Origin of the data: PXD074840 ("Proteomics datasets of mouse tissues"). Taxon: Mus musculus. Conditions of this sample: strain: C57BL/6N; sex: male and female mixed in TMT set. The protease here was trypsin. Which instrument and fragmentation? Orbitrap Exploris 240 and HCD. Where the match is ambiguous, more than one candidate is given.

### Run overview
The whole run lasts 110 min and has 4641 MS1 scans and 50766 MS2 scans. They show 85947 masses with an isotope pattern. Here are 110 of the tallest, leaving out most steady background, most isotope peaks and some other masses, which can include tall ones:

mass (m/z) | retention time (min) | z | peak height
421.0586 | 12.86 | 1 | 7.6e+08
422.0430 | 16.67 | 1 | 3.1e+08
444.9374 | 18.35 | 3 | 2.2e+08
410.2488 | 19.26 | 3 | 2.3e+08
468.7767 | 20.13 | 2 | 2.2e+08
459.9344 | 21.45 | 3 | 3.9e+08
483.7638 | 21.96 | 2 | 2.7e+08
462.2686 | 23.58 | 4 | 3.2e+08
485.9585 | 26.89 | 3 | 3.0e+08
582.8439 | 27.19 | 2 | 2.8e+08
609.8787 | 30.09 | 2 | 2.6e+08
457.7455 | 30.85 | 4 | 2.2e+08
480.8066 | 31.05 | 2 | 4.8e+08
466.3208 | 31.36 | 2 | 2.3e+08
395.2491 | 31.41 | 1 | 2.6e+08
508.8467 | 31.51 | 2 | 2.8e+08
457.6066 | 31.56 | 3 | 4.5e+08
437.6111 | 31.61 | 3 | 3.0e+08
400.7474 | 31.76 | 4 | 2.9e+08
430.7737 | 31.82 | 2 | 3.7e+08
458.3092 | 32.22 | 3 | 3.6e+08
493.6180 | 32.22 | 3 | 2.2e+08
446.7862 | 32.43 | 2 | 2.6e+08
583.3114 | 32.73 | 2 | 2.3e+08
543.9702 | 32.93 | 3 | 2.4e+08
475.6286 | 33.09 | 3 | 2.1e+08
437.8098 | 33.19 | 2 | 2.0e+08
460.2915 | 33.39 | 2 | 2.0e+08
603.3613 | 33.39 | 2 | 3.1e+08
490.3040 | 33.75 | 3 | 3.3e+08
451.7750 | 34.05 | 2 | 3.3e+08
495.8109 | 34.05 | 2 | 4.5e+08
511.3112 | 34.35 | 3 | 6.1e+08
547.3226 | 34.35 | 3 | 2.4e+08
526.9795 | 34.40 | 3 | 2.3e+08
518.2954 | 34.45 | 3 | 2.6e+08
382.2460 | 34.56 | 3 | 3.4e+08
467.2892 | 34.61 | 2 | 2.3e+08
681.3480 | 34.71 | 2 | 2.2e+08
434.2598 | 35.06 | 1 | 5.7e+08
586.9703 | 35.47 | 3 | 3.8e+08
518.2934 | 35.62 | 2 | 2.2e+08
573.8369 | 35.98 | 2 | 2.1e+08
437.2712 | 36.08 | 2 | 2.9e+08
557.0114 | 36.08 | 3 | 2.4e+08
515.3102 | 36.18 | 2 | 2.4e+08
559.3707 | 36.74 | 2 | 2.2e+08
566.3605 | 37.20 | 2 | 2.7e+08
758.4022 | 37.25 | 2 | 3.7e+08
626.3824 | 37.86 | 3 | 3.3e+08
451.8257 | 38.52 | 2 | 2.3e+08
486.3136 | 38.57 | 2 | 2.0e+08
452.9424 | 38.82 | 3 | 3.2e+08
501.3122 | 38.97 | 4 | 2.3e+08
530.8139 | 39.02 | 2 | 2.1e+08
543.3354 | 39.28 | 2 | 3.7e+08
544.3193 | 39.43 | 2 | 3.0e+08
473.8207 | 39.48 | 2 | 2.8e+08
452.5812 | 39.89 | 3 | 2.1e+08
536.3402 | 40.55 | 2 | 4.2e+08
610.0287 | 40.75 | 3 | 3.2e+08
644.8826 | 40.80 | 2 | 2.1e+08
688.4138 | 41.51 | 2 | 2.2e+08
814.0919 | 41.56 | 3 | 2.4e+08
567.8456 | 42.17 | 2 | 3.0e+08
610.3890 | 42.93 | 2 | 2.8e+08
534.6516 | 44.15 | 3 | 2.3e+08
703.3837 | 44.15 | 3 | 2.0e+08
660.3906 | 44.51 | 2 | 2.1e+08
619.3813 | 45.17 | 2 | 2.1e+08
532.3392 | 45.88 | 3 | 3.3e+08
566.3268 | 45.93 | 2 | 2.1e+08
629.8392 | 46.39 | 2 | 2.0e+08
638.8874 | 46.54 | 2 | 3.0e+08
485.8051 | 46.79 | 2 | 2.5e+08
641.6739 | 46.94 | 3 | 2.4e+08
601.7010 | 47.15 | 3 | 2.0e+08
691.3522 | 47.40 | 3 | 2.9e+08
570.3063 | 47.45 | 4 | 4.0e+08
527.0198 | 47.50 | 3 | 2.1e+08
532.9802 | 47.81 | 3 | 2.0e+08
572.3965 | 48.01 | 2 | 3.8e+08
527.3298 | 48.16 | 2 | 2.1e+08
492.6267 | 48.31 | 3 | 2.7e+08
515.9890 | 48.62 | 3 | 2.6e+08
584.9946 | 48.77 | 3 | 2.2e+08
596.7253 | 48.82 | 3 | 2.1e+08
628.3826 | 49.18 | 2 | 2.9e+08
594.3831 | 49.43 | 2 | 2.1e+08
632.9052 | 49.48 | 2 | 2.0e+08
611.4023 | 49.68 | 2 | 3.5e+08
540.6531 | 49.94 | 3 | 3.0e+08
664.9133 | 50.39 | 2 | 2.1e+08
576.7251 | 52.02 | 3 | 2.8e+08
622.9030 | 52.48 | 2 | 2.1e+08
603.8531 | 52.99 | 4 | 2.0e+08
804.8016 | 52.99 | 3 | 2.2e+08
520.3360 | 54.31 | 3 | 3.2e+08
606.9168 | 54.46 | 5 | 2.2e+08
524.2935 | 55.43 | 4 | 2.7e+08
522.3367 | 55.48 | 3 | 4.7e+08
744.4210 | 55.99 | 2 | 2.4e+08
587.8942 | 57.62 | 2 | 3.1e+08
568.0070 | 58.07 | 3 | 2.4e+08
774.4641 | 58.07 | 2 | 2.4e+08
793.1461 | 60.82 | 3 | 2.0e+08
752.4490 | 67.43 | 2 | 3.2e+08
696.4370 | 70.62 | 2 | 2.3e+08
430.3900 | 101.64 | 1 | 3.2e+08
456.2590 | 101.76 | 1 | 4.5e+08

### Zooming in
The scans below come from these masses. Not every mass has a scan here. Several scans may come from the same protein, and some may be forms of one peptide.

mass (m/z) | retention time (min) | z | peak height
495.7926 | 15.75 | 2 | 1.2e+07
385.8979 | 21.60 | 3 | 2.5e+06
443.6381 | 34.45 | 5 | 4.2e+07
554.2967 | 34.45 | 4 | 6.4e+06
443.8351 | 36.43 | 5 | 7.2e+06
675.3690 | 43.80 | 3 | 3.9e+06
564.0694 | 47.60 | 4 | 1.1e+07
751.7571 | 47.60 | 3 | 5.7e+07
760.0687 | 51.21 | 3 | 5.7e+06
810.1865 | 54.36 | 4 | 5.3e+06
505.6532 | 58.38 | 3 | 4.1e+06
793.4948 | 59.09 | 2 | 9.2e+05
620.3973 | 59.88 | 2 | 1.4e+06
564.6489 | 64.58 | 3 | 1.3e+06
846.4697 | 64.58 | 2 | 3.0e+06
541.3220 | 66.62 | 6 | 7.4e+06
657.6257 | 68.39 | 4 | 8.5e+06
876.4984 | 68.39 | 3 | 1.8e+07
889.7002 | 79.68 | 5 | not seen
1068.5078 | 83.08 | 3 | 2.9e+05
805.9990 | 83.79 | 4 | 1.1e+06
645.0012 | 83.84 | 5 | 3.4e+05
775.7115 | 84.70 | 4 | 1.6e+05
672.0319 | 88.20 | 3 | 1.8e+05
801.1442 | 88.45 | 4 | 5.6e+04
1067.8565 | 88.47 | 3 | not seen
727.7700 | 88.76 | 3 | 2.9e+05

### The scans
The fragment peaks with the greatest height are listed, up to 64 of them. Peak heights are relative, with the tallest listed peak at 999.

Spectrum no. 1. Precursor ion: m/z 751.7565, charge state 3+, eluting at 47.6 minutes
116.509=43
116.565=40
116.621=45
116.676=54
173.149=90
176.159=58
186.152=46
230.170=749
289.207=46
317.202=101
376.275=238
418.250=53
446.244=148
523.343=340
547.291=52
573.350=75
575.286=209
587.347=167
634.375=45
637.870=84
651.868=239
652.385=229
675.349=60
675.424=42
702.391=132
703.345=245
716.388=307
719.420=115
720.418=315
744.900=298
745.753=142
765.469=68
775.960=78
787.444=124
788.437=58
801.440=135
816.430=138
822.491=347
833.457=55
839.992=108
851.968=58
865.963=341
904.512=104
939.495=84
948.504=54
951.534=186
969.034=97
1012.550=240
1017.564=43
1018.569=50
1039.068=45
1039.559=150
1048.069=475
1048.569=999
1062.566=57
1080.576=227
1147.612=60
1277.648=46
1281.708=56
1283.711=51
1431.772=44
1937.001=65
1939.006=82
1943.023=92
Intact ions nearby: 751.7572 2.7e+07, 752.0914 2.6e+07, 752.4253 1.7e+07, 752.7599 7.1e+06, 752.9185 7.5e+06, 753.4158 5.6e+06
Peptide call: (+229.16)-SEEQLK(+229.16)EEGIEFK(+229.16) [0.99]
Protein: Dihydrolipoyl dehydrogenase, mitochondrial (Dld, O08749)
Peak identities:
230.170: tag ion
822.491: y5
865.963: b11²⁺
523.343: y2
716.388: b8²⁺
744.900: b9²⁺
703.345: b4
651.868: b7²⁺
376.275: y1
652.385: y3
1080.576: y7
575.286: b3
951.534: y6
587.347: b6²⁺
446.244: b2
745.753: parent-H2O³⁺
816.430: b5
801.440: b10²⁺
719.420: y8²⁺
839.992: y10²⁺
904.512: y11²⁺
317.202: b1
969.034: y12²⁺
939.495: b12²⁺
775.960: y9²⁺
765.469: y4
675.349: a4
788.437: a5
1062.566: y7-H2O
418.250: a2
547.291: a3
289.207: a1
634.375: y3-H2O
1431.772: b8

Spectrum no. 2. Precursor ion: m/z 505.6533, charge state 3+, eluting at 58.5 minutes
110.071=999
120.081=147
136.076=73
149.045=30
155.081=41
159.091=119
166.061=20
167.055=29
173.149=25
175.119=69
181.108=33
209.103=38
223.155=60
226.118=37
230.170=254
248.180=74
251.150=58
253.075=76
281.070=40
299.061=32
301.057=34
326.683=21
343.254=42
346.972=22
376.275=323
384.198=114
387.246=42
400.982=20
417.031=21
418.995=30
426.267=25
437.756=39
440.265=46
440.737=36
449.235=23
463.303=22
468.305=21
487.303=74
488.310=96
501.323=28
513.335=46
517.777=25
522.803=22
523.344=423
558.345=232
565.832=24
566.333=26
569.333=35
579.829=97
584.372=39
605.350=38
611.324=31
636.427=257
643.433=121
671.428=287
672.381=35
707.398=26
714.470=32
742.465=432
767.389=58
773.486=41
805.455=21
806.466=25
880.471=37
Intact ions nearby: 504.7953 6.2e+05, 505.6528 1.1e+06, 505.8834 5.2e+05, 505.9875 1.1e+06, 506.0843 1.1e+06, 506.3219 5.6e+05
Peptide call: (+229.16)-LTGGIAHLFK(+229.16) [0.99]
Protein: Dihydrolipoyl dehydrogenase, mitochondrial (Dld, O08749)
Peak identities:
110.071: Imm-H
742.465: b6
523.344: y2
376.275: y1
671.428: b5
636.427: y3
230.170: tag ion
558.345: b4
120.081: Imm-F
643.433: a5
223.155: internal HL-CO
251.150: internal HL
440.265: b7²⁺
343.254: b1
387.246: y4²⁺
773.486: y4
209.103: internal AH
181.108: internal AH-CO
714.470: a6
501.323: b3

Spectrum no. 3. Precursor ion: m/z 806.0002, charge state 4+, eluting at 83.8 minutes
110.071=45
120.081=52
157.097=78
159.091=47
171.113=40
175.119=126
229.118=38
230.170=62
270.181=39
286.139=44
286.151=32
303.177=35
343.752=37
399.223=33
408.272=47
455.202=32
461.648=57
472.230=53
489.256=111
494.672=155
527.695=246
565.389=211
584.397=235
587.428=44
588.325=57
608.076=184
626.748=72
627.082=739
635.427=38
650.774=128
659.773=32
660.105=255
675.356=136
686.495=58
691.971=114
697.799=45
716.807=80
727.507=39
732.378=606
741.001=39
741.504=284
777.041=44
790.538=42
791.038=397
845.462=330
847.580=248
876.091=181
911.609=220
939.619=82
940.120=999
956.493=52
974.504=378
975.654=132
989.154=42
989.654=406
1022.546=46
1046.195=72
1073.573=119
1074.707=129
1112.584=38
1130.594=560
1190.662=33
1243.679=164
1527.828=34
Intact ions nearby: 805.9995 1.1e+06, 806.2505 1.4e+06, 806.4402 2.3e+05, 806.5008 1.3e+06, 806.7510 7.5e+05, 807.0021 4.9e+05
Peptide call: (+229.16)-K(+229.16)VPEK(+229.16)LVVIGAGVIGVELGSVWQR [0.99]
Protein: Dihydrolipoyl dehydrogenase, mitochondrial (Dld, O08749)
Peak identities:
940.120: b12²⁺
627.082: b12³⁺
732.378: y6
1130.594: y10
989.654: b13²⁺
791.038: b8²⁺
974.504: y8
845.462: y7
741.504: b7²⁺
660.105: b13³⁺
847.580: b9²⁺
527.695: b8³⁺
584.397: b10³⁺
911.609: b11²⁺
565.389: b9³⁺
608.076: b11³⁺
876.091: b10²⁺
1243.679: y11
494.672: b7³⁺
675.356: y5
1074.707: b15²⁺
175.119: y1
1073.573: y9
691.971: b6²⁺
489.256: y3
716.807: b15³⁺
157.097: internal GV
1046.195: b14²⁺
230.170: tag ion
686.495: b2
461.648: b6³⁺
588.325: y4
472.230: y3-NH3
956.493: y8-H2O
159.091: Imm-W
697.799: b14³⁺
587.428: b1
286.139: internal GVE
171.113: internal IG
270.181: internal VIG
229.118: internal VE
635.427: b5²⁺
1112.584: y10-H2O
343.752: b2²⁺
303.177: y2
1527.828: y15
399.223: internal IGVE
286.151: y2-NH3

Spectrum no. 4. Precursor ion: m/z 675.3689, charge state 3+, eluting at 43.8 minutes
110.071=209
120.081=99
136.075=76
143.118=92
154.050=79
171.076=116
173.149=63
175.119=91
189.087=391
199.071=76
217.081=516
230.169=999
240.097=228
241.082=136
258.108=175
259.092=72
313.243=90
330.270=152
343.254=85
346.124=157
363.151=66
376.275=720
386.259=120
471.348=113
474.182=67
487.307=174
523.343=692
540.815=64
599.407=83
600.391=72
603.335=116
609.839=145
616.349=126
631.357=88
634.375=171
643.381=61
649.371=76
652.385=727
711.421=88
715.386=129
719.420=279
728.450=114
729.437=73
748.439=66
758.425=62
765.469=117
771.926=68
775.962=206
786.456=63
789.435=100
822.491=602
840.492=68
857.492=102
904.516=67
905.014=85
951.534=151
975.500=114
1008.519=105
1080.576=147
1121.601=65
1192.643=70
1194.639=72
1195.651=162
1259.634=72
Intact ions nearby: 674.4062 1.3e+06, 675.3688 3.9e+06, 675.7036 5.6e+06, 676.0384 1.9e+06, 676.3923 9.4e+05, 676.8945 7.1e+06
Compared with scan 1, the neutral mass is about 229.16 Da lighter. Shared peaks include scan 1's y3, y4, y5, y6, y7, y8²⁺, y9²⁺ and y11²⁺. Shifted by that mass: that scan's b2 to 217.081, b3 to 346.124, b4 to 474.182.
Peptide call: SEEQLK(+229.16)EEGIEFK(+229.16) [0.99]
Protein: Dihydrolipoyl dehydrogenase, mitochondrial (Dld, O08749)
Peak identities:
230.169: tag ion
652.385: y3
376.275: y1
523.343: y2
822.491: y5
217.081: b2
189.087: a2
719.420: y8²⁺
240.097: internal EQ-H2O
775.962: y9²⁺
258.108: internal EQ
487.307: internal K(+229.16)E
634.375: y3-H2O
346.124: b3
951.534: y6
1080.576: y7
241.082: internal EE-H2O
616.349: internal K(+229.16)EE
765.469: y4
728.450: internal EQLK(+229.16)
471.348: internal LK(+229.16)
120.081: Imm-F
905.014: y11²⁺+i
599.407: internal QLK(+229.16)
199.071: b2-H2O
729.437: internal LK(+229.16)EE
600.391: internal LK(+229.16)E
259.092: internal EE
1259.634: b9
904.516: y11²⁺
474.182: b4
748.439: y4-NH3

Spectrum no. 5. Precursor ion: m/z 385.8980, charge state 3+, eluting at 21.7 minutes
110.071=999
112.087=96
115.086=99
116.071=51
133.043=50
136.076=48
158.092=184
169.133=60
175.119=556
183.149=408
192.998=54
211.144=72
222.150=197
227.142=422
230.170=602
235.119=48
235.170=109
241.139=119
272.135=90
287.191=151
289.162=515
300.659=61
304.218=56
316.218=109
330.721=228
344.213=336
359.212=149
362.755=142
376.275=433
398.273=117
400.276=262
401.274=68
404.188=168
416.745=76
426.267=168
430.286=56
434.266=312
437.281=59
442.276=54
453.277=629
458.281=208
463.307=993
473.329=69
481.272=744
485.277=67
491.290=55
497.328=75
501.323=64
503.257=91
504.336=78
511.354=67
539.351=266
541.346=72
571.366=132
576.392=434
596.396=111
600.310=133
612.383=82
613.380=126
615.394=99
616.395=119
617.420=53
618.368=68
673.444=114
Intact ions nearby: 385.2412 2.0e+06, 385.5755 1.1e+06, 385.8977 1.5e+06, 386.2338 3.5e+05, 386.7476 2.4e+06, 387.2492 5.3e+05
Peptide call: (+229.16)-GRIPVN(+0.98)NR [0.99]
Protein: Dihydrolipoyl dehydrogenase, mitochondrial (Dld, O08749)
Peak identities:
230.170: tag ion
175.119: y1
289.162: y2
434.266: b6²⁺
539.351: b3-NH3
222.150: b2²⁺
158.092: y1-NH3
426.267: b2-NH3
404.188: y3
287.191: b1
600.310: y5
112.087: Imm-R-NH3
503.257: y4
272.135: y2-NH3
300.659: y5²⁺
491.290: b7²⁺

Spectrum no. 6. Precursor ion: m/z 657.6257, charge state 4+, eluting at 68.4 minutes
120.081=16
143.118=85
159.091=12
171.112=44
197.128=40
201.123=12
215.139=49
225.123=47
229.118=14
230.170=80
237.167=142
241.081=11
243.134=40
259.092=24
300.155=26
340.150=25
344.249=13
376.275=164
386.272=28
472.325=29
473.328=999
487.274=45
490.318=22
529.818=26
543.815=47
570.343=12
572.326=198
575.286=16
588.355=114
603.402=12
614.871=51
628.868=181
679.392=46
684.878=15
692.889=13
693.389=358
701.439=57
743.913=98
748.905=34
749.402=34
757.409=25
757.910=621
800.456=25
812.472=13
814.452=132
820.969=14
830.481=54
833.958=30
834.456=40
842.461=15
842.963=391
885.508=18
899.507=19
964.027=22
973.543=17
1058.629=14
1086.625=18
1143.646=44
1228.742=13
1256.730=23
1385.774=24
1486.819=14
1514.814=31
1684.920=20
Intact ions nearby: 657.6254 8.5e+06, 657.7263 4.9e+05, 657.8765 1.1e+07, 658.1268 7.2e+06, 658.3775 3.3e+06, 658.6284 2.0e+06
Peptide call: (+229.16)-RPFTQNLGLEELGIELDPK(+229.16) [0.99]
Protein: Dihydrolipoyl dehydrogenase, mitochondrial (Dld, O08749)
Peak identities:
473.328: y2
757.910: b11²⁺
842.963: b13²⁺
693.389: b10²⁺
572.326: b8²⁺
628.868: b9²⁺
376.275: y1
237.167: y2²⁺
814.452: b12²⁺
588.355: y3
143.118: internal LG-CO
230.170: tag ion
701.439: y4
830.481: y5
215.139: internal LE-CO
225.123: internal LE-H2O
543.815: b7²⁺
487.274: b6²⁺
1143.646: b8
171.112: internal LG
834.456: b13-NH3²⁺
243.134: internal LE
749.402: b11-NH3²⁺
748.905: b11-H2O²⁺
1514.814: b11
833.958: b13-H2O²⁺
386.272: b1
300.155: internal GLE
259.092: internal EE
1385.774: b10
1256.730: b9
964.027: b15²⁺
1684.920: b13
899.507: b14²⁺
1086.625: b7
973.543: b6
120.081: Imm-F
684.878: b10-NH3²⁺
1486.819: a11
1058.629: a7
229.118: internal LD
812.472: y5-H2O
1228.742: a9
201.123: internal LD-CO
570.343: y3-H2O
241.081: internal EE-H2O

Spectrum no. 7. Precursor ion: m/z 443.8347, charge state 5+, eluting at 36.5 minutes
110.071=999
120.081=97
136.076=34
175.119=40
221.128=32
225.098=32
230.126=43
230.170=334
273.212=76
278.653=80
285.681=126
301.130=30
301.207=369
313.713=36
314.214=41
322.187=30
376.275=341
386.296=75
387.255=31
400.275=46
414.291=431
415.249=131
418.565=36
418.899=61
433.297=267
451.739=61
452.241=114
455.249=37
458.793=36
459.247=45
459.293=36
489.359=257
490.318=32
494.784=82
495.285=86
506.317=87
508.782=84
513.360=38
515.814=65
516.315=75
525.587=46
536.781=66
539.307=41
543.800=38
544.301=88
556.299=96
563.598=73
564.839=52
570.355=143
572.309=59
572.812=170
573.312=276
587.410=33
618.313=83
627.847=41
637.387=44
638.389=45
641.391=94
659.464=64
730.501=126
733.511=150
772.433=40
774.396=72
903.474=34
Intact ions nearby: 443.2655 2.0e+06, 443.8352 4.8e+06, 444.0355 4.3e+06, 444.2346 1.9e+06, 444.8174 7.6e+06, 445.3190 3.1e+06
Peptide call: (+229.16)-ALLNN(+0.98)SHYYHMAHGK(+229.16) [0.55]; or (+229.16)-ALLN(+0.98)NSHYYHMAHGK(+229.16) [0.40]
Positional isomers that this scan does not fully resolve.
Protein: Dihydrolipoyl dehydrogenase, mitochondrial (Dld, O08749)
Peak identities for the first candidate:
110.071: Imm-H
414.291: b2
301.207: b1
376.275: y1
230.170: tag ion
433.297: y2
570.355: y3
285.681: y3²⁺
641.391: y4
618.313: y8²⁺
273.212: a1
386.296: a2
563.598: y12³⁺
536.781: y7²⁺
525.587: b11³⁺
772.433: y5
455.249: y6²⁺
136.076: Imm-Y
225.098: internal SH
301.130: internal HY

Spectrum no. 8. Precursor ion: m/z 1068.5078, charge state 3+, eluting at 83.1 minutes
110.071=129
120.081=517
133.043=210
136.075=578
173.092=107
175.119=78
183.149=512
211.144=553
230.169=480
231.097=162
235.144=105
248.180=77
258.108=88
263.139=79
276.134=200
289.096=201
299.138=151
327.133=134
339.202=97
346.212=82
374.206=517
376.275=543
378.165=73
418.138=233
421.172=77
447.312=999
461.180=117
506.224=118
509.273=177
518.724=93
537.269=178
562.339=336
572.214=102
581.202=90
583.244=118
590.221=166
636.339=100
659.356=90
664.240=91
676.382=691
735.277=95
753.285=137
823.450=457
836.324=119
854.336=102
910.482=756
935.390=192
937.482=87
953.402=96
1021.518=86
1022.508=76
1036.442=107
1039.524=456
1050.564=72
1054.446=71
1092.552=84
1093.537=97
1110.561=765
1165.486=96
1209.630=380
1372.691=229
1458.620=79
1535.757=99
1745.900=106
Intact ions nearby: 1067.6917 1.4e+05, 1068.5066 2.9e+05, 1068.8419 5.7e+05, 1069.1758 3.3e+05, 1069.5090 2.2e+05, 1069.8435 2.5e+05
Peptide call: unassigned

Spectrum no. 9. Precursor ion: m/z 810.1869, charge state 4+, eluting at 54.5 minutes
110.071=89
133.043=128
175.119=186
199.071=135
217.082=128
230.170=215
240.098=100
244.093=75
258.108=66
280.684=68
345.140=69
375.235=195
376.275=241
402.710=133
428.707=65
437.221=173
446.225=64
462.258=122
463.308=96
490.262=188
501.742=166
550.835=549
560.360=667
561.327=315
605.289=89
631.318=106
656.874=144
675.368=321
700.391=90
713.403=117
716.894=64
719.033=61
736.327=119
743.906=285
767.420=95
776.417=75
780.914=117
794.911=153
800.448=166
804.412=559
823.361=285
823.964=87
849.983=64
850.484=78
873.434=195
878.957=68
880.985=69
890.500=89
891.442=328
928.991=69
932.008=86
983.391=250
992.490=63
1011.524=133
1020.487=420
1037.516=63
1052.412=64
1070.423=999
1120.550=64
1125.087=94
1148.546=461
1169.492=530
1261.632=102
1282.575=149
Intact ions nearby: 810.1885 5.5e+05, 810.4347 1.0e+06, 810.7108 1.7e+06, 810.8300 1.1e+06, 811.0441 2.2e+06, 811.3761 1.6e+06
Peptide call: (+229.16)-TVC(+57.02)IEK(+229.16)NETLGGTC(+57.02)LNVGC(+57.02)IPSK(+229.16) [0.90]
Protein: Dihydrolipoyl dehydrogenase, mitochondrial (Dld, O08749)
Peak identities:
560.360: y3
376.275: y1
230.170: tag ion
1011.524: b14²⁺
133.043: Imm-C(cam)
463.308: y2
767.420: b9²⁺
1125.087: b16²⁺
890.500: y6
823.964: b10²⁺
880.985: b12²⁺
280.684: y3²⁺
716.894: b8²⁺

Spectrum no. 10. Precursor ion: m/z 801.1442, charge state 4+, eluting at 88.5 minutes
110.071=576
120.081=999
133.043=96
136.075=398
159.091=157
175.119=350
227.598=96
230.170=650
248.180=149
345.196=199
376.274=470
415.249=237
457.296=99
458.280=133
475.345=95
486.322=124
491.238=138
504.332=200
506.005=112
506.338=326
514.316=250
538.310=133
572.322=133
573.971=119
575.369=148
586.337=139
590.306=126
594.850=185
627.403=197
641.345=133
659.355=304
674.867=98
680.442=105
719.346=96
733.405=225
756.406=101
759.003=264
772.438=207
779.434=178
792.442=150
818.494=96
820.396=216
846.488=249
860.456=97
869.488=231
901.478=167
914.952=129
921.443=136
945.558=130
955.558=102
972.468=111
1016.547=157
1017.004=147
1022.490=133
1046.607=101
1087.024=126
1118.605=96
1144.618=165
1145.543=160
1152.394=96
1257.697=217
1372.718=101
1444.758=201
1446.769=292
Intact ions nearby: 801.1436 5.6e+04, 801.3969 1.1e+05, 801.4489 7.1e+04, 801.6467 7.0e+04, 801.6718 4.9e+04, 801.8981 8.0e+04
Peptide call: (+229.16)-NLDSLEEDLDFLRDQFTTTEVNMAR [0.99]
Protein: Prefoldin subunit 3 (Vbp1, P61759)
Peak identities:
120.081: Imm-F
230.170: tag ion
175.119: y1
659.355: b4
820.396: y7
772.438: b5
901.478: b6
1145.543: b8
1017.004: b15²⁺
491.238: y4
921.443: y8
572.322: b3
641.345: b4-H2O
1022.490: y9
914.952: y15²⁺
590.306: y5
972.468: y16²⁺
457.296: b2
719.346: y6

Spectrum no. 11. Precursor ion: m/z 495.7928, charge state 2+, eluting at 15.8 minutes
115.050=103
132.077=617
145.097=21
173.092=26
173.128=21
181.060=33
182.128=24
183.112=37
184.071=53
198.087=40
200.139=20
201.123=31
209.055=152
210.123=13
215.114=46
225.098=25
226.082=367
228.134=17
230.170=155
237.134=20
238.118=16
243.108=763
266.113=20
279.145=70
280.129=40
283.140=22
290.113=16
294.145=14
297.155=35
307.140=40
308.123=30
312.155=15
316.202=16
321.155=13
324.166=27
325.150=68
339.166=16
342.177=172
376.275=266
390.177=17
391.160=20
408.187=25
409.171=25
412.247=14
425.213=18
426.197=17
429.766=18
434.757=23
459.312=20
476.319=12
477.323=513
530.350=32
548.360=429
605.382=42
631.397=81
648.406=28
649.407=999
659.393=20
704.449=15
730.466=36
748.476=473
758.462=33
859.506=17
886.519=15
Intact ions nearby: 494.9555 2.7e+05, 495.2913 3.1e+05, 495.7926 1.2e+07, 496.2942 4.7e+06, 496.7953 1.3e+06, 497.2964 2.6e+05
Peptide call: NQVTATK(+229.16) [0.99]
Protein: Dihydrolipoyl dehydrogenase, mitochondrial (Dld, O08749)
Peak identities:
649.407: y4
243.108: b2
477.323: y2
748.476: y5
548.360: y3
226.082: b2-NH3
376.275: y1
342.177: b3
230.170: tag ion
631.397: y4-H2O
325.150: b3-NH3
215.114: a2
183.112: internal VT-H2O
730.466: y5-H2O
530.350: y3-H2O
201.123: internal VT
324.166: b3-H2O
173.092: internal TA
225.098: b2-H2O
145.097: internal TA-CO
173.128: internal VT-CO
459.312: y2-H2O
200.139: internal QV-CO
429.766: y6-H2O²⁺
425.213: b4-H2O
228.134: internal QV
859.506: y6-NH3
426.197: b4-NH3
316.202: y4-H2O²⁺

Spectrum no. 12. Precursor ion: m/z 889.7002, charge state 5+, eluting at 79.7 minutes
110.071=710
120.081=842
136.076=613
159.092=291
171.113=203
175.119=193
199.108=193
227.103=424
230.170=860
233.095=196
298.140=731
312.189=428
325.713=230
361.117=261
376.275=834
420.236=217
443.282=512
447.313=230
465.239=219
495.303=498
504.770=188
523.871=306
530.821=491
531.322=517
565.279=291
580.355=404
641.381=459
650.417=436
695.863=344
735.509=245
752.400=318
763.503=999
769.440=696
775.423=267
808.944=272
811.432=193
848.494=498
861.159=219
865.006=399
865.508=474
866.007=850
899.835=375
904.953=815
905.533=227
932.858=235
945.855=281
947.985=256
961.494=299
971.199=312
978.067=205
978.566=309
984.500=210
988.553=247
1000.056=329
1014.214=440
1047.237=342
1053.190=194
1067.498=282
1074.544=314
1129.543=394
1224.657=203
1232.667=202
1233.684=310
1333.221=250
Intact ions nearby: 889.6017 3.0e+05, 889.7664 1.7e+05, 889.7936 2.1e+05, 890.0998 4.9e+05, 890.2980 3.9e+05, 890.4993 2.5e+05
Peptide call: (+229.16)-LHLGIPEAVFVEDVDSFMK(+229.16)QPGNETADTVLK(+229.16)K(+229.16) [0.90]
Protein: Prefoldin subunit 3 (Vbp1, P61759)
Peak identities:
763.503: b5
230.170: tag ion
866.007: y12²⁺
120.081: Imm-F
376.275: y1
298.140: internal PEA
110.071: Imm-H
531.322: b8²⁺+i
495.303: b7²⁺
530.821: b8²⁺
650.417: b4
580.355: b9²⁺
523.871: y5²⁺
735.509: a5
325.713: b4²⁺
861.159: y17³⁺

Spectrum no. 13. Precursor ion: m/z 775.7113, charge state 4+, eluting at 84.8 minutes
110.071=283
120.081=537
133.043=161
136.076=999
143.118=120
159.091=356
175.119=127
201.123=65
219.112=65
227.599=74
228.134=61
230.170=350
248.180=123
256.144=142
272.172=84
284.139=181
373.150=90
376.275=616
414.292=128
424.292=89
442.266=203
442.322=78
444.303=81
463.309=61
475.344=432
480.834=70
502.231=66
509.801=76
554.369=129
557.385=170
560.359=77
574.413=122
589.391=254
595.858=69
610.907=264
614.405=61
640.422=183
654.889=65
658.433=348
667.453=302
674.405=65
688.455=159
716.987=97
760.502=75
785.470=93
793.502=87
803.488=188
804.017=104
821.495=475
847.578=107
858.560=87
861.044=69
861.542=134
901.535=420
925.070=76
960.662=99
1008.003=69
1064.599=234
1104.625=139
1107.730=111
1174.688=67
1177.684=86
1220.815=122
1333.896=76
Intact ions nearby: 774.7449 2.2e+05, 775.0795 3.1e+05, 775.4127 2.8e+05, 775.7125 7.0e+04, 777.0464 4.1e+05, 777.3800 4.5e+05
Peptide call: (+229.16)-TIITYPWFQNSSVILFLNK(+229.16)K(+229.16) [0.99]
Protein: Guanine nucleotide-binding protein subunit alpha-11 (Gna11, P21278) (or a close relative)
Peak identities:
136.076: Imm-Y
376.275: y1
120.081: Imm-F
821.495: b5
159.091: Imm-W
230.170: tag ion
658.433: b4
667.453: y7²⁺
610.907: y6²⁺
803.488: b5-H2O
640.422: b4-H2O
284.139: internal PW
557.385: b3
256.144: internal PW-CO
1104.625: b7
861.542: y11²⁺+i
554.369: y5²⁺
1220.815: y6
1107.730: y5
847.578: y3
804.017: y10²⁺
960.662: y4
716.987: y8²⁺
424.292: y3²⁺
793.502: a5
444.303: b2
1333.896: y7
925.070: y12²⁺
760.502: y9²⁺
480.834: y4²⁺
861.044: y11²⁺
228.134: internal LN

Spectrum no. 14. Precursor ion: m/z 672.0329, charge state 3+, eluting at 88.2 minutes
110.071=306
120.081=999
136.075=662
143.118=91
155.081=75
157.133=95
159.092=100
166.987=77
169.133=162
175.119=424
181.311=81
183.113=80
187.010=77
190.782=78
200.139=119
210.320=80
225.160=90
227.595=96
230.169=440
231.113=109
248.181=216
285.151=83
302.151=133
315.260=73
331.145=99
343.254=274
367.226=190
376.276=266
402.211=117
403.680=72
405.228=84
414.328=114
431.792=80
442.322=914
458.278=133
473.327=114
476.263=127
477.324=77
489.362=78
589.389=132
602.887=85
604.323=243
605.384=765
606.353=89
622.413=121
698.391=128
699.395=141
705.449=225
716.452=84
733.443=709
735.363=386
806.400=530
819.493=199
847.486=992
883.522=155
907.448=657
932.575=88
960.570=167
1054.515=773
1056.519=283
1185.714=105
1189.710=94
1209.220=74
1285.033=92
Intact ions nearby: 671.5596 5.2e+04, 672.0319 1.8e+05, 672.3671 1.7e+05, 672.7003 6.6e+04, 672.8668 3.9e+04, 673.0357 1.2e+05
Peptide call: (+229.16)-LVYQNIFTAMQAMVR [0.99]
Protein: Guanine nucleotide-binding protein subunit alpha-11 (Gna11, P21278)
Peak identities:
120.081: Imm-F
847.486: b5
442.322: b2
1054.515: y9
605.384: b3
733.443: b4
136.075: Imm-Y
907.448: y8
806.400: y7
230.169: tag ion
175.119: y1
735.363: y6
343.254: b1
604.323: y5
705.449: a4
819.493: a5
960.570: b6
302.151: internal AMV
476.263: y4
414.328: a2
331.145: internal AMQ
932.575: a6
405.228: y3
315.260: a1

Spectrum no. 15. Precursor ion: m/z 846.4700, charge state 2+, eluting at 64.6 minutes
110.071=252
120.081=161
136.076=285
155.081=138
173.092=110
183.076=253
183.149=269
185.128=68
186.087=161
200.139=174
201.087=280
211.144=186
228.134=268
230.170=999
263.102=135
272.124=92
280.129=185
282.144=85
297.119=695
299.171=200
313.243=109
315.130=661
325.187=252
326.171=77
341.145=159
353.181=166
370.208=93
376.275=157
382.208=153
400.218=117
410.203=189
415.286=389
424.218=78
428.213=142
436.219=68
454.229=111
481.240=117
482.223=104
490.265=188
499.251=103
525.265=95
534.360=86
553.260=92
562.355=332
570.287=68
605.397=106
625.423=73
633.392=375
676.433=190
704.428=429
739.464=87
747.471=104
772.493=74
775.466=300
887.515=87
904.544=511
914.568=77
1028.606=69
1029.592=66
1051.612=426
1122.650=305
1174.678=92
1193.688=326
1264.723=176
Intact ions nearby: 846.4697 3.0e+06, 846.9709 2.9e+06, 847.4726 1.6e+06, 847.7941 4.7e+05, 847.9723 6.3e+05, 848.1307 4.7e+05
Peptide call: EANLAAAFGK(+229.16)PINF [0.99]
Protein: Dihydrolipoyl dehydrogenase, mitochondrial (Dld, O08749)
Peak identities:
230.170: tag ion
297.119: b3-H2O
315.130: b3
904.544: y6
1051.612: y7
415.286: internal GK(+229.16)
633.392: internal AFGK(+229.16)
562.355: internal FGK(+229.16)
1193.688: y9
1122.650: y8
201.087: b2
183.149: internal PI-CO
228.134: internal NL
183.076: b2-H2O
325.187: internal PIN
299.171: internal ANL
410.203: b4-H2O
490.265: y4
211.144: internal PI
280.129: y2
1264.723: y10
200.139: internal NL-CO
186.087: internal AN
120.081: Imm-F
428.213: b4
263.102: y2-NH3
400.218: a4
481.240: b5-H2O
173.092: a2
482.223: b5-NH3
499.251: b5
370.208: internal ANLA
553.260: b6-NH3
887.515: y6-NH3
625.423: internal GK(+229.16)PI
570.287: b6
185.128: internal LA

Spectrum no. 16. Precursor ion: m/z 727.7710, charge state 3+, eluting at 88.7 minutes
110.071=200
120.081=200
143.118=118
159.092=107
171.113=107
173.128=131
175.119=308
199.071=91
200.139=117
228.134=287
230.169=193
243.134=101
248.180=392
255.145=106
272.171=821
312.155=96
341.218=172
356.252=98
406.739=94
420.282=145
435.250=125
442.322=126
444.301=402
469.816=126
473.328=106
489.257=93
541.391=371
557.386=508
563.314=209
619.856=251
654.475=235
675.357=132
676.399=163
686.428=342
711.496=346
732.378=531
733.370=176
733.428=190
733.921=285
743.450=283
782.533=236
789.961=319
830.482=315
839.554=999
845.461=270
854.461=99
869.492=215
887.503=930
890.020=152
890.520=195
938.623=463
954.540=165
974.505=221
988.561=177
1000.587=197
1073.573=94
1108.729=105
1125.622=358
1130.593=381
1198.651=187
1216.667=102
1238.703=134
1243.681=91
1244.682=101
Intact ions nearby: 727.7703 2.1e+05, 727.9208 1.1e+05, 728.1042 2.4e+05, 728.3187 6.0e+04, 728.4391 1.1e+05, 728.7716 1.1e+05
Relative to scan 3, this peptide measures about 1039.68 Da lighter. Shared peaks include scan 3's y3, y5, y6, y7, y8, y9, y10 and y11.
Peptide call: (+229.16)-LVVIGAGVIGVELGSVWQR [0.99]
Protein: Dihydrolipoyl dehydrogenase, mitochondrial (Dld, O08749)
Peak identities:
839.554: b7
732.378: y6
938.623: b8
1130.593: y10
541.391: b3
711.496: b5
175.119: y1
228.134: internal AGV
845.461: y7
782.533: b6
654.475: b4
974.505: y8
230.169: tag ion
341.218: internal VIGA
675.357: y5
442.322: b2
159.092: Imm-W
1108.729: b10
1244.682: y11+i
1073.573: y9
489.257: y3
1243.681: y11

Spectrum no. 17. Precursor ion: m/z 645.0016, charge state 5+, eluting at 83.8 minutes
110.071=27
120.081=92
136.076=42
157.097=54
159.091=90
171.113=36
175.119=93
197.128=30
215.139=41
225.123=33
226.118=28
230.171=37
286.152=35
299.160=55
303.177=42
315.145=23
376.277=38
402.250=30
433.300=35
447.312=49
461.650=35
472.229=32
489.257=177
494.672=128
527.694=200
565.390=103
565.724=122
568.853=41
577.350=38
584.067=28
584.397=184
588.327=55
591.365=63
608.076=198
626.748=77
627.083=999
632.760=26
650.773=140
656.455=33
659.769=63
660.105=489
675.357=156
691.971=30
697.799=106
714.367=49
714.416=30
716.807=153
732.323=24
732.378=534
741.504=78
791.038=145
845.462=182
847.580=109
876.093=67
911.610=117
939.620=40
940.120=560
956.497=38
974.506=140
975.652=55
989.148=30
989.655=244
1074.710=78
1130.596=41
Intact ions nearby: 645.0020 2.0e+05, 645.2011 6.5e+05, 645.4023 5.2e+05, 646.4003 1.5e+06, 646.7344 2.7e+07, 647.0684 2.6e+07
Same neutral mass as scan 3, at another charge and at about the same time. Shared peaks include that scan's y2, y3, y4, y5, y6, y7, y8 and y10.
Peptide call: (+229.16)-K(+229.16)VPEK(+229.16)LVVIGAGVIGVELGSVWQR [0.99]
Protein: Dihydrolipoyl dehydrogenase, mitochondrial (Dld, O08749)
Peak identities:
627.083: b12³⁺
940.120: b12²⁺
732.378: y6
660.105: b13³⁺
989.655: b13²⁺
527.694: b8³⁺
608.076: b11³⁺
584.397: b10³⁺
845.462: y7
489.257: y3
675.357: y5
716.807: b15³⁺
791.038: b8²⁺
974.506: y8
494.672: b7³⁺
565.724: b9³⁺+i
911.610: b11²⁺
847.580: b9²⁺
697.799: b14³⁺
565.390: b9³⁺
175.119: y1
159.091: Imm-W
741.504: b7²⁺
1074.710: b15²⁺
876.093: b10²⁺
588.327: y4
157.097: internal GV
714.367: y6-H2O
303.177: y2
1130.596: y10
956.497: y8-H2O
230.171: tag ion
171.113: internal IG
461.650: b6³⁺
286.152: y2-NH3
472.229: y3-NH3
197.128: internal VP
691.971: b6²⁺
315.145: internal WQ

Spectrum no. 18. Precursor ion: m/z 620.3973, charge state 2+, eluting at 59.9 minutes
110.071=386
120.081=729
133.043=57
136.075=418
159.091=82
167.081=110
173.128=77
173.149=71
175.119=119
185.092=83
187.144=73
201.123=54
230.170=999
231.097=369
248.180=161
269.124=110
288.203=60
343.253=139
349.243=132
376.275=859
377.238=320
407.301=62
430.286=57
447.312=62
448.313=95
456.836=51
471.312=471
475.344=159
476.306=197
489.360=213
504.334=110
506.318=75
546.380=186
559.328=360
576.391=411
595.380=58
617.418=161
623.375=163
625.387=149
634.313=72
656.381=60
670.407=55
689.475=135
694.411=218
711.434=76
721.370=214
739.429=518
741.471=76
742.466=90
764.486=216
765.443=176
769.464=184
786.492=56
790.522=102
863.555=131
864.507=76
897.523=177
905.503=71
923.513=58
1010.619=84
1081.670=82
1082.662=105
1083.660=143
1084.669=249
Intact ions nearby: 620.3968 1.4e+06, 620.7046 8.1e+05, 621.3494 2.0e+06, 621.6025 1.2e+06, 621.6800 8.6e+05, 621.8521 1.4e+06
Peptide call: (+229.16)-FVFAAVK(+229.16) [0.99]
Protein: Guanine nucleotide-binding protein subunit alpha-11 (Gna11, P21278) (or a close relative)
Peak identities:
230.170: tag ion
376.275: y1
120.081: Imm-F
377.238: b1
694.411: b4
764.486: y5
476.306: b2
546.380: y3
765.443: b5
623.375: b3
617.418: y4
475.344: y2
349.243: a1
863.555: y6
448.313: a2
595.380: a3

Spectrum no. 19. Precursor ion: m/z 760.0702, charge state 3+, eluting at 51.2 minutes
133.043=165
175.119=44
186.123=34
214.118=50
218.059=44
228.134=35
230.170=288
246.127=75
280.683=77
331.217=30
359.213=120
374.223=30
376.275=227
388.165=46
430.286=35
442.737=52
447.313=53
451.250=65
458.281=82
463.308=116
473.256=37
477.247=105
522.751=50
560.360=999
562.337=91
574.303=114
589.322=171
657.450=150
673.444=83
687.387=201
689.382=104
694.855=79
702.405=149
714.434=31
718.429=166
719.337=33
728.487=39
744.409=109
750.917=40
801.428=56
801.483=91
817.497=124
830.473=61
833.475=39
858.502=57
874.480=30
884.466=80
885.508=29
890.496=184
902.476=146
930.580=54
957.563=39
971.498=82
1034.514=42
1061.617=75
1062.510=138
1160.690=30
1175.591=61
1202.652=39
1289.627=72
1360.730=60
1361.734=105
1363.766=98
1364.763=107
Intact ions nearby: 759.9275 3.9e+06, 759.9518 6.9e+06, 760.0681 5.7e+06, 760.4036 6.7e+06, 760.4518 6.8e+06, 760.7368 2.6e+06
Relative to scan 9, this peptide measures about 959.53 Da lighter. Shared peaks include that scan's y1, y2, y3, y3²⁺ and y6.
Peptide call: (+229.16)-NETLGGTC(+57.02)LNVGC(+57.02)IPSK(+229.16) [0.99]
Protein: Dihydrolipoyl dehydrogenase, mitochondrial (Dld, O08749)
Peak identities:
560.360: y3
230.170: tag ion
376.275: y1
687.387: b4
890.496: y6
133.043: Imm-C(cam)
902.476: b7
1062.510: b8
463.308: y2
574.303: b3
744.409: b5
673.444: y4
884.466: b7-H2O
280.683: y3²⁺
1289.627: b10
1175.591: b9
801.428: b6
214.118: internal NV
388.165: internal C(+57.02)LN
218.059: internal GC(+57.02)
1034.514: a8
833.475: y5
473.256: b2
228.134: internal LN
186.123: internal NV-CO
874.480: a7
Probably co-isolated: (+229.16)-EVMIVGVGEK(+229.16)/2 at m/z 759.95, with b2 458.281, y3 562.337, b3 589.322, b4 702.405, y5 718.429, y6 817.497, y7 930.580, b7 957.563, y8 1061.617, y9 1160.690

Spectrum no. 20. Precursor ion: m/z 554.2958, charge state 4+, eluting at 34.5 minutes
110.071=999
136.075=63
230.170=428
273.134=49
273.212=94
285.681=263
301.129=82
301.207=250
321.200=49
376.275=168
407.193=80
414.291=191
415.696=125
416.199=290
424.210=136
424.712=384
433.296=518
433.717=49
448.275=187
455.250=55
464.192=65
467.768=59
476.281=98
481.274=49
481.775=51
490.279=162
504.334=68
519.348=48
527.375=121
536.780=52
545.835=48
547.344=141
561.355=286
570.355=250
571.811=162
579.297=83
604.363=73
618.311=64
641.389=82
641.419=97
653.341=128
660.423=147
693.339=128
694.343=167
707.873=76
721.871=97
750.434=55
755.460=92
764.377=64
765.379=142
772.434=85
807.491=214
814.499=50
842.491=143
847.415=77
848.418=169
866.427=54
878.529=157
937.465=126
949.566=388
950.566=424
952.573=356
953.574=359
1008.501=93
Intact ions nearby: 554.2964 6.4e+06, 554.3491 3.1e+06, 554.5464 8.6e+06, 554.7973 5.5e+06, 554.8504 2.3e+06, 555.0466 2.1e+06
Peptide call: (+229.16)-ALLNNSHYYHMAHGK(+229.16) [0.99]
Protein: Dihydrolipoyl dehydrogenase, mitochondrial (Dld, O08749)
Peak identities:
110.071: Imm-H
433.296: y2
230.170: tag ion
285.681: y3²⁺
301.207: b1
570.355: y3
414.291: b2
376.275: y1
490.279: b7²⁺
571.811: b8²⁺
842.491: b6
653.341: b9²⁺
527.375: b3
641.419: b4
721.871: b10²⁺
273.212: a1
755.460: b5
772.434: y5
301.129: internal HY
641.389: y4
464.192: internal HYY
618.311: y8²⁺
136.075: Imm-Y
455.250: y6²⁺
536.780: y7²⁺
481.775: b7-H2O²⁺+i
814.499: a6
481.274: b7-H2O²⁺
273.134: internal HY-CO
321.200: y4²⁺

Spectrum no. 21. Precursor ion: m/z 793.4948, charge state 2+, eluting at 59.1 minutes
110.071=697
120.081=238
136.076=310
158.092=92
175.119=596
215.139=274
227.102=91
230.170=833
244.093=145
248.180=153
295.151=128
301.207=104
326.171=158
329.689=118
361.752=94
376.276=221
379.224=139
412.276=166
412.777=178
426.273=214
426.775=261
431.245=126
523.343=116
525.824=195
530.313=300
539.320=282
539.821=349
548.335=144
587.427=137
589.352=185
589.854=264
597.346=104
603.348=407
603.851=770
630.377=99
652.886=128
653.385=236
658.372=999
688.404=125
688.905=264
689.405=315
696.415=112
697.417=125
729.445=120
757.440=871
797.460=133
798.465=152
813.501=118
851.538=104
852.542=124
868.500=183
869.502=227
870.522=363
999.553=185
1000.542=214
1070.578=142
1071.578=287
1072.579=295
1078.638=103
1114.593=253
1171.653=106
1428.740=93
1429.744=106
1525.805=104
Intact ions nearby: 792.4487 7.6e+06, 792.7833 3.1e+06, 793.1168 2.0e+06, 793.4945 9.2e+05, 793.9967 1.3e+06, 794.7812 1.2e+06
Relative to scan 2, this peptide measures about 71.04 Da heavier. Recurring here: that scan's y1 and y2. Shifted by that mass: scan 2's b6 to 813.501 (b7 here).
Peptide call: (+229.16)-ALTGGIAHLFK(+229.16) [0.90]
Protein: Dihydrolipoyl dehydrogenase, mitochondrial (Dld, O08749)
Peak identities:
230.170: tag ion
110.071: Imm-H
120.081: Imm-F
376.276: y1
813.501: b7
523.343: y2
301.207: b1

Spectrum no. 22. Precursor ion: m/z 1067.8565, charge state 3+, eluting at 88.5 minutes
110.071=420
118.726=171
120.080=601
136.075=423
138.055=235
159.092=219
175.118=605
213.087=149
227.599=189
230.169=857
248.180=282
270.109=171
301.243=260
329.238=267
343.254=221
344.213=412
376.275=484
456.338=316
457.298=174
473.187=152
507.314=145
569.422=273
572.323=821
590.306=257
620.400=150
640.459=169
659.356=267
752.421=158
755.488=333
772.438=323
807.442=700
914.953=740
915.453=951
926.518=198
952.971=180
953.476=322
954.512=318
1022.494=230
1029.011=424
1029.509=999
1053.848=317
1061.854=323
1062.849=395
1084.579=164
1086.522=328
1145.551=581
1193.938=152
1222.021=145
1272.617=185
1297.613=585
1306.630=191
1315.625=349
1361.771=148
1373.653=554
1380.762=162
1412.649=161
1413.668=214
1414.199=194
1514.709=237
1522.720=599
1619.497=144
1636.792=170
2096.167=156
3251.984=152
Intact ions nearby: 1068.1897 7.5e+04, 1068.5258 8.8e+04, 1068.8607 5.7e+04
Same neutral mass as scan 10, in a different charge state and at about the same time. Recurring here: scan 10's b3, b4, b5, b8, y1, y5, y9 and y15²⁺.
Peptide call: (+229.16)-NLDSLEEDLDFLRDQFTTTEVNMAR [0.99]
Protein: Prefoldin subunit 3 (Vbp1, P61759)
Peak identities:
1029.509: y17²⁺+i
915.453: y15²⁺+i
230.169: tag ion
572.323: b3
914.953: y15²⁺
175.118: y1
120.080: Imm-F
1297.613: y11
1145.551: b8
1373.653: b10
1029.011: y17²⁺
344.213: b1
1315.625: y22²⁺
1086.522: y18²⁺
772.438: b5
1061.854: parent-H2O³⁺
953.476: b14²⁺+i
659.356: b4
590.306: y5
1022.494: y9
1306.630: b20²⁺
952.971: b14²⁺
457.298: b2
1412.649: y12
473.187: internal EDLD

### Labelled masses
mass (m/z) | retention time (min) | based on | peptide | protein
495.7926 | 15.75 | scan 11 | NQVTATK(+229.16) | Dld
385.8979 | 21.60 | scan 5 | (+229.16)-GRIPVN(+0.98)NR | Dld
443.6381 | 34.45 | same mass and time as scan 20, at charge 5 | (+229.16)-ALLNNSHYYHMAHGK(+229.16) | Dld
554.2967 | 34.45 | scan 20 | (+229.16)-ALLNNSHYYHMAHGK(+229.16) | Dld
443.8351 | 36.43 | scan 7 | (+229.16)-ALLNN(+0.98)SHYYHMAHGK(+229.16) (site uncertain) | Dld
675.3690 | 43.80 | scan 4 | SEEQLK(+229.16)EEGIEFK(+229.16) | Dld
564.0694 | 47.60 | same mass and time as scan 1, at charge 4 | (+229.16)-SEEQLK(+229.16)EEGIEFK(+229.16) | Dld
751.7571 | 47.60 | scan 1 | (+229.16)-SEEQLK(+229.16)EEGIEFK(+229.16) | Dld
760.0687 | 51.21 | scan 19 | (+229.16)-NETLGGTC(+57.02)LNVGC(+57.02)IPSK(+229.16) | Dld
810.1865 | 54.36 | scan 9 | (+229.16)-TVC(+57.02)IEK(+229.16)NETLGGTC(+57.02)LNVGC(+57.02)IPSK(+229.16) | Dld
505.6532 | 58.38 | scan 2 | (+229.16)-LTGGIAHLFK(+229.16) | Dld
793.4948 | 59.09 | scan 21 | (+229.16)-ALTGGIAHLFK(+229.16) | Dld
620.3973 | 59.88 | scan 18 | (+229.16)-FVFAAVK(+229.16) | Gna11 (or a close relative)
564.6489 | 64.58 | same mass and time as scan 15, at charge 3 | EANLAAAFGK(+229.16)PINF | Dld
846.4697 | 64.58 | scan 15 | EANLAAAFGK(+229.16)PINF | Dld
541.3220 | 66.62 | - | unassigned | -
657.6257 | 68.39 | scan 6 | (+229.16)-RPFTQNLGLEELGIELDPK(+229.16) | Dld
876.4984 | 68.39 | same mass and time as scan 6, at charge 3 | (+229.16)-RPFTQNLGLEELGIELDPK(+229.16) | Dld
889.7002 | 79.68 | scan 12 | (+229.16)-LHLGIPEAVFVEDVDSFMK(+229.16)QPGNETADTVLK(+229.16)K(+229.16) | Vbp1
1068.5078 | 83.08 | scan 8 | unassigned | -
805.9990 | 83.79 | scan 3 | (+229.16)-K(+229.16)VPEK(+229.16)LVVIGAGVIGVELGSVWQR | Dld
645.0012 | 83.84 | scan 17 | (+229.16)-K(+229.16)VPEK(+229.16)LVVIGAGVIGVELGSVWQR | Dld
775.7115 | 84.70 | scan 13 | (+229.16)-TIITYPWFQNSSVILFLNK(+229.16)K(+229.16) | Gna11 (or a close relative)
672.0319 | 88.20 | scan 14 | (+229.16)-LVYQNIFTAMQAMVR | Gna11
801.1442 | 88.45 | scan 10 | (+229.16)-NLDSLEEDLDFLRDQFTTTEVNMAR | Vbp1
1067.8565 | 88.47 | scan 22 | (+229.16)-NLDSLEEDLDFLRDQFTTTEVNMAR | Vbp1
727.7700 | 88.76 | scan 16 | (+229.16)-LVVIGAGVIGVELGSVWQR | Dld

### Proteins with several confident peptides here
- Scans 1, 2, 3, 4, 5, 6, 7, 9, 11, 15, 16, 17, 19, 20 and 21: 12 peptides of Dihydrolipoyl dehydrogenase, mitochondrial (Dld, O08749). These scans cover residues 67-104, 133-143, 160-166, 211-234, 316-342, 405-417 and 496-509 of its 509 residues.
- Scans 10, 12 and 22: 2 peptides of Prefoldin subunit 3 (Vbp1, P61759). These scans cover residues 20-51 and 153-177 of its 196 residues.
- Scans 13, 14 and 18: 3 peptides of Guanine nucleotide-binding protein subunit alpha-11 (Gna11, P21278). These scans cover residues 78-92, 257-276 and 339-345 of its 359 residues. 2 of the peptides could also come from a close relative.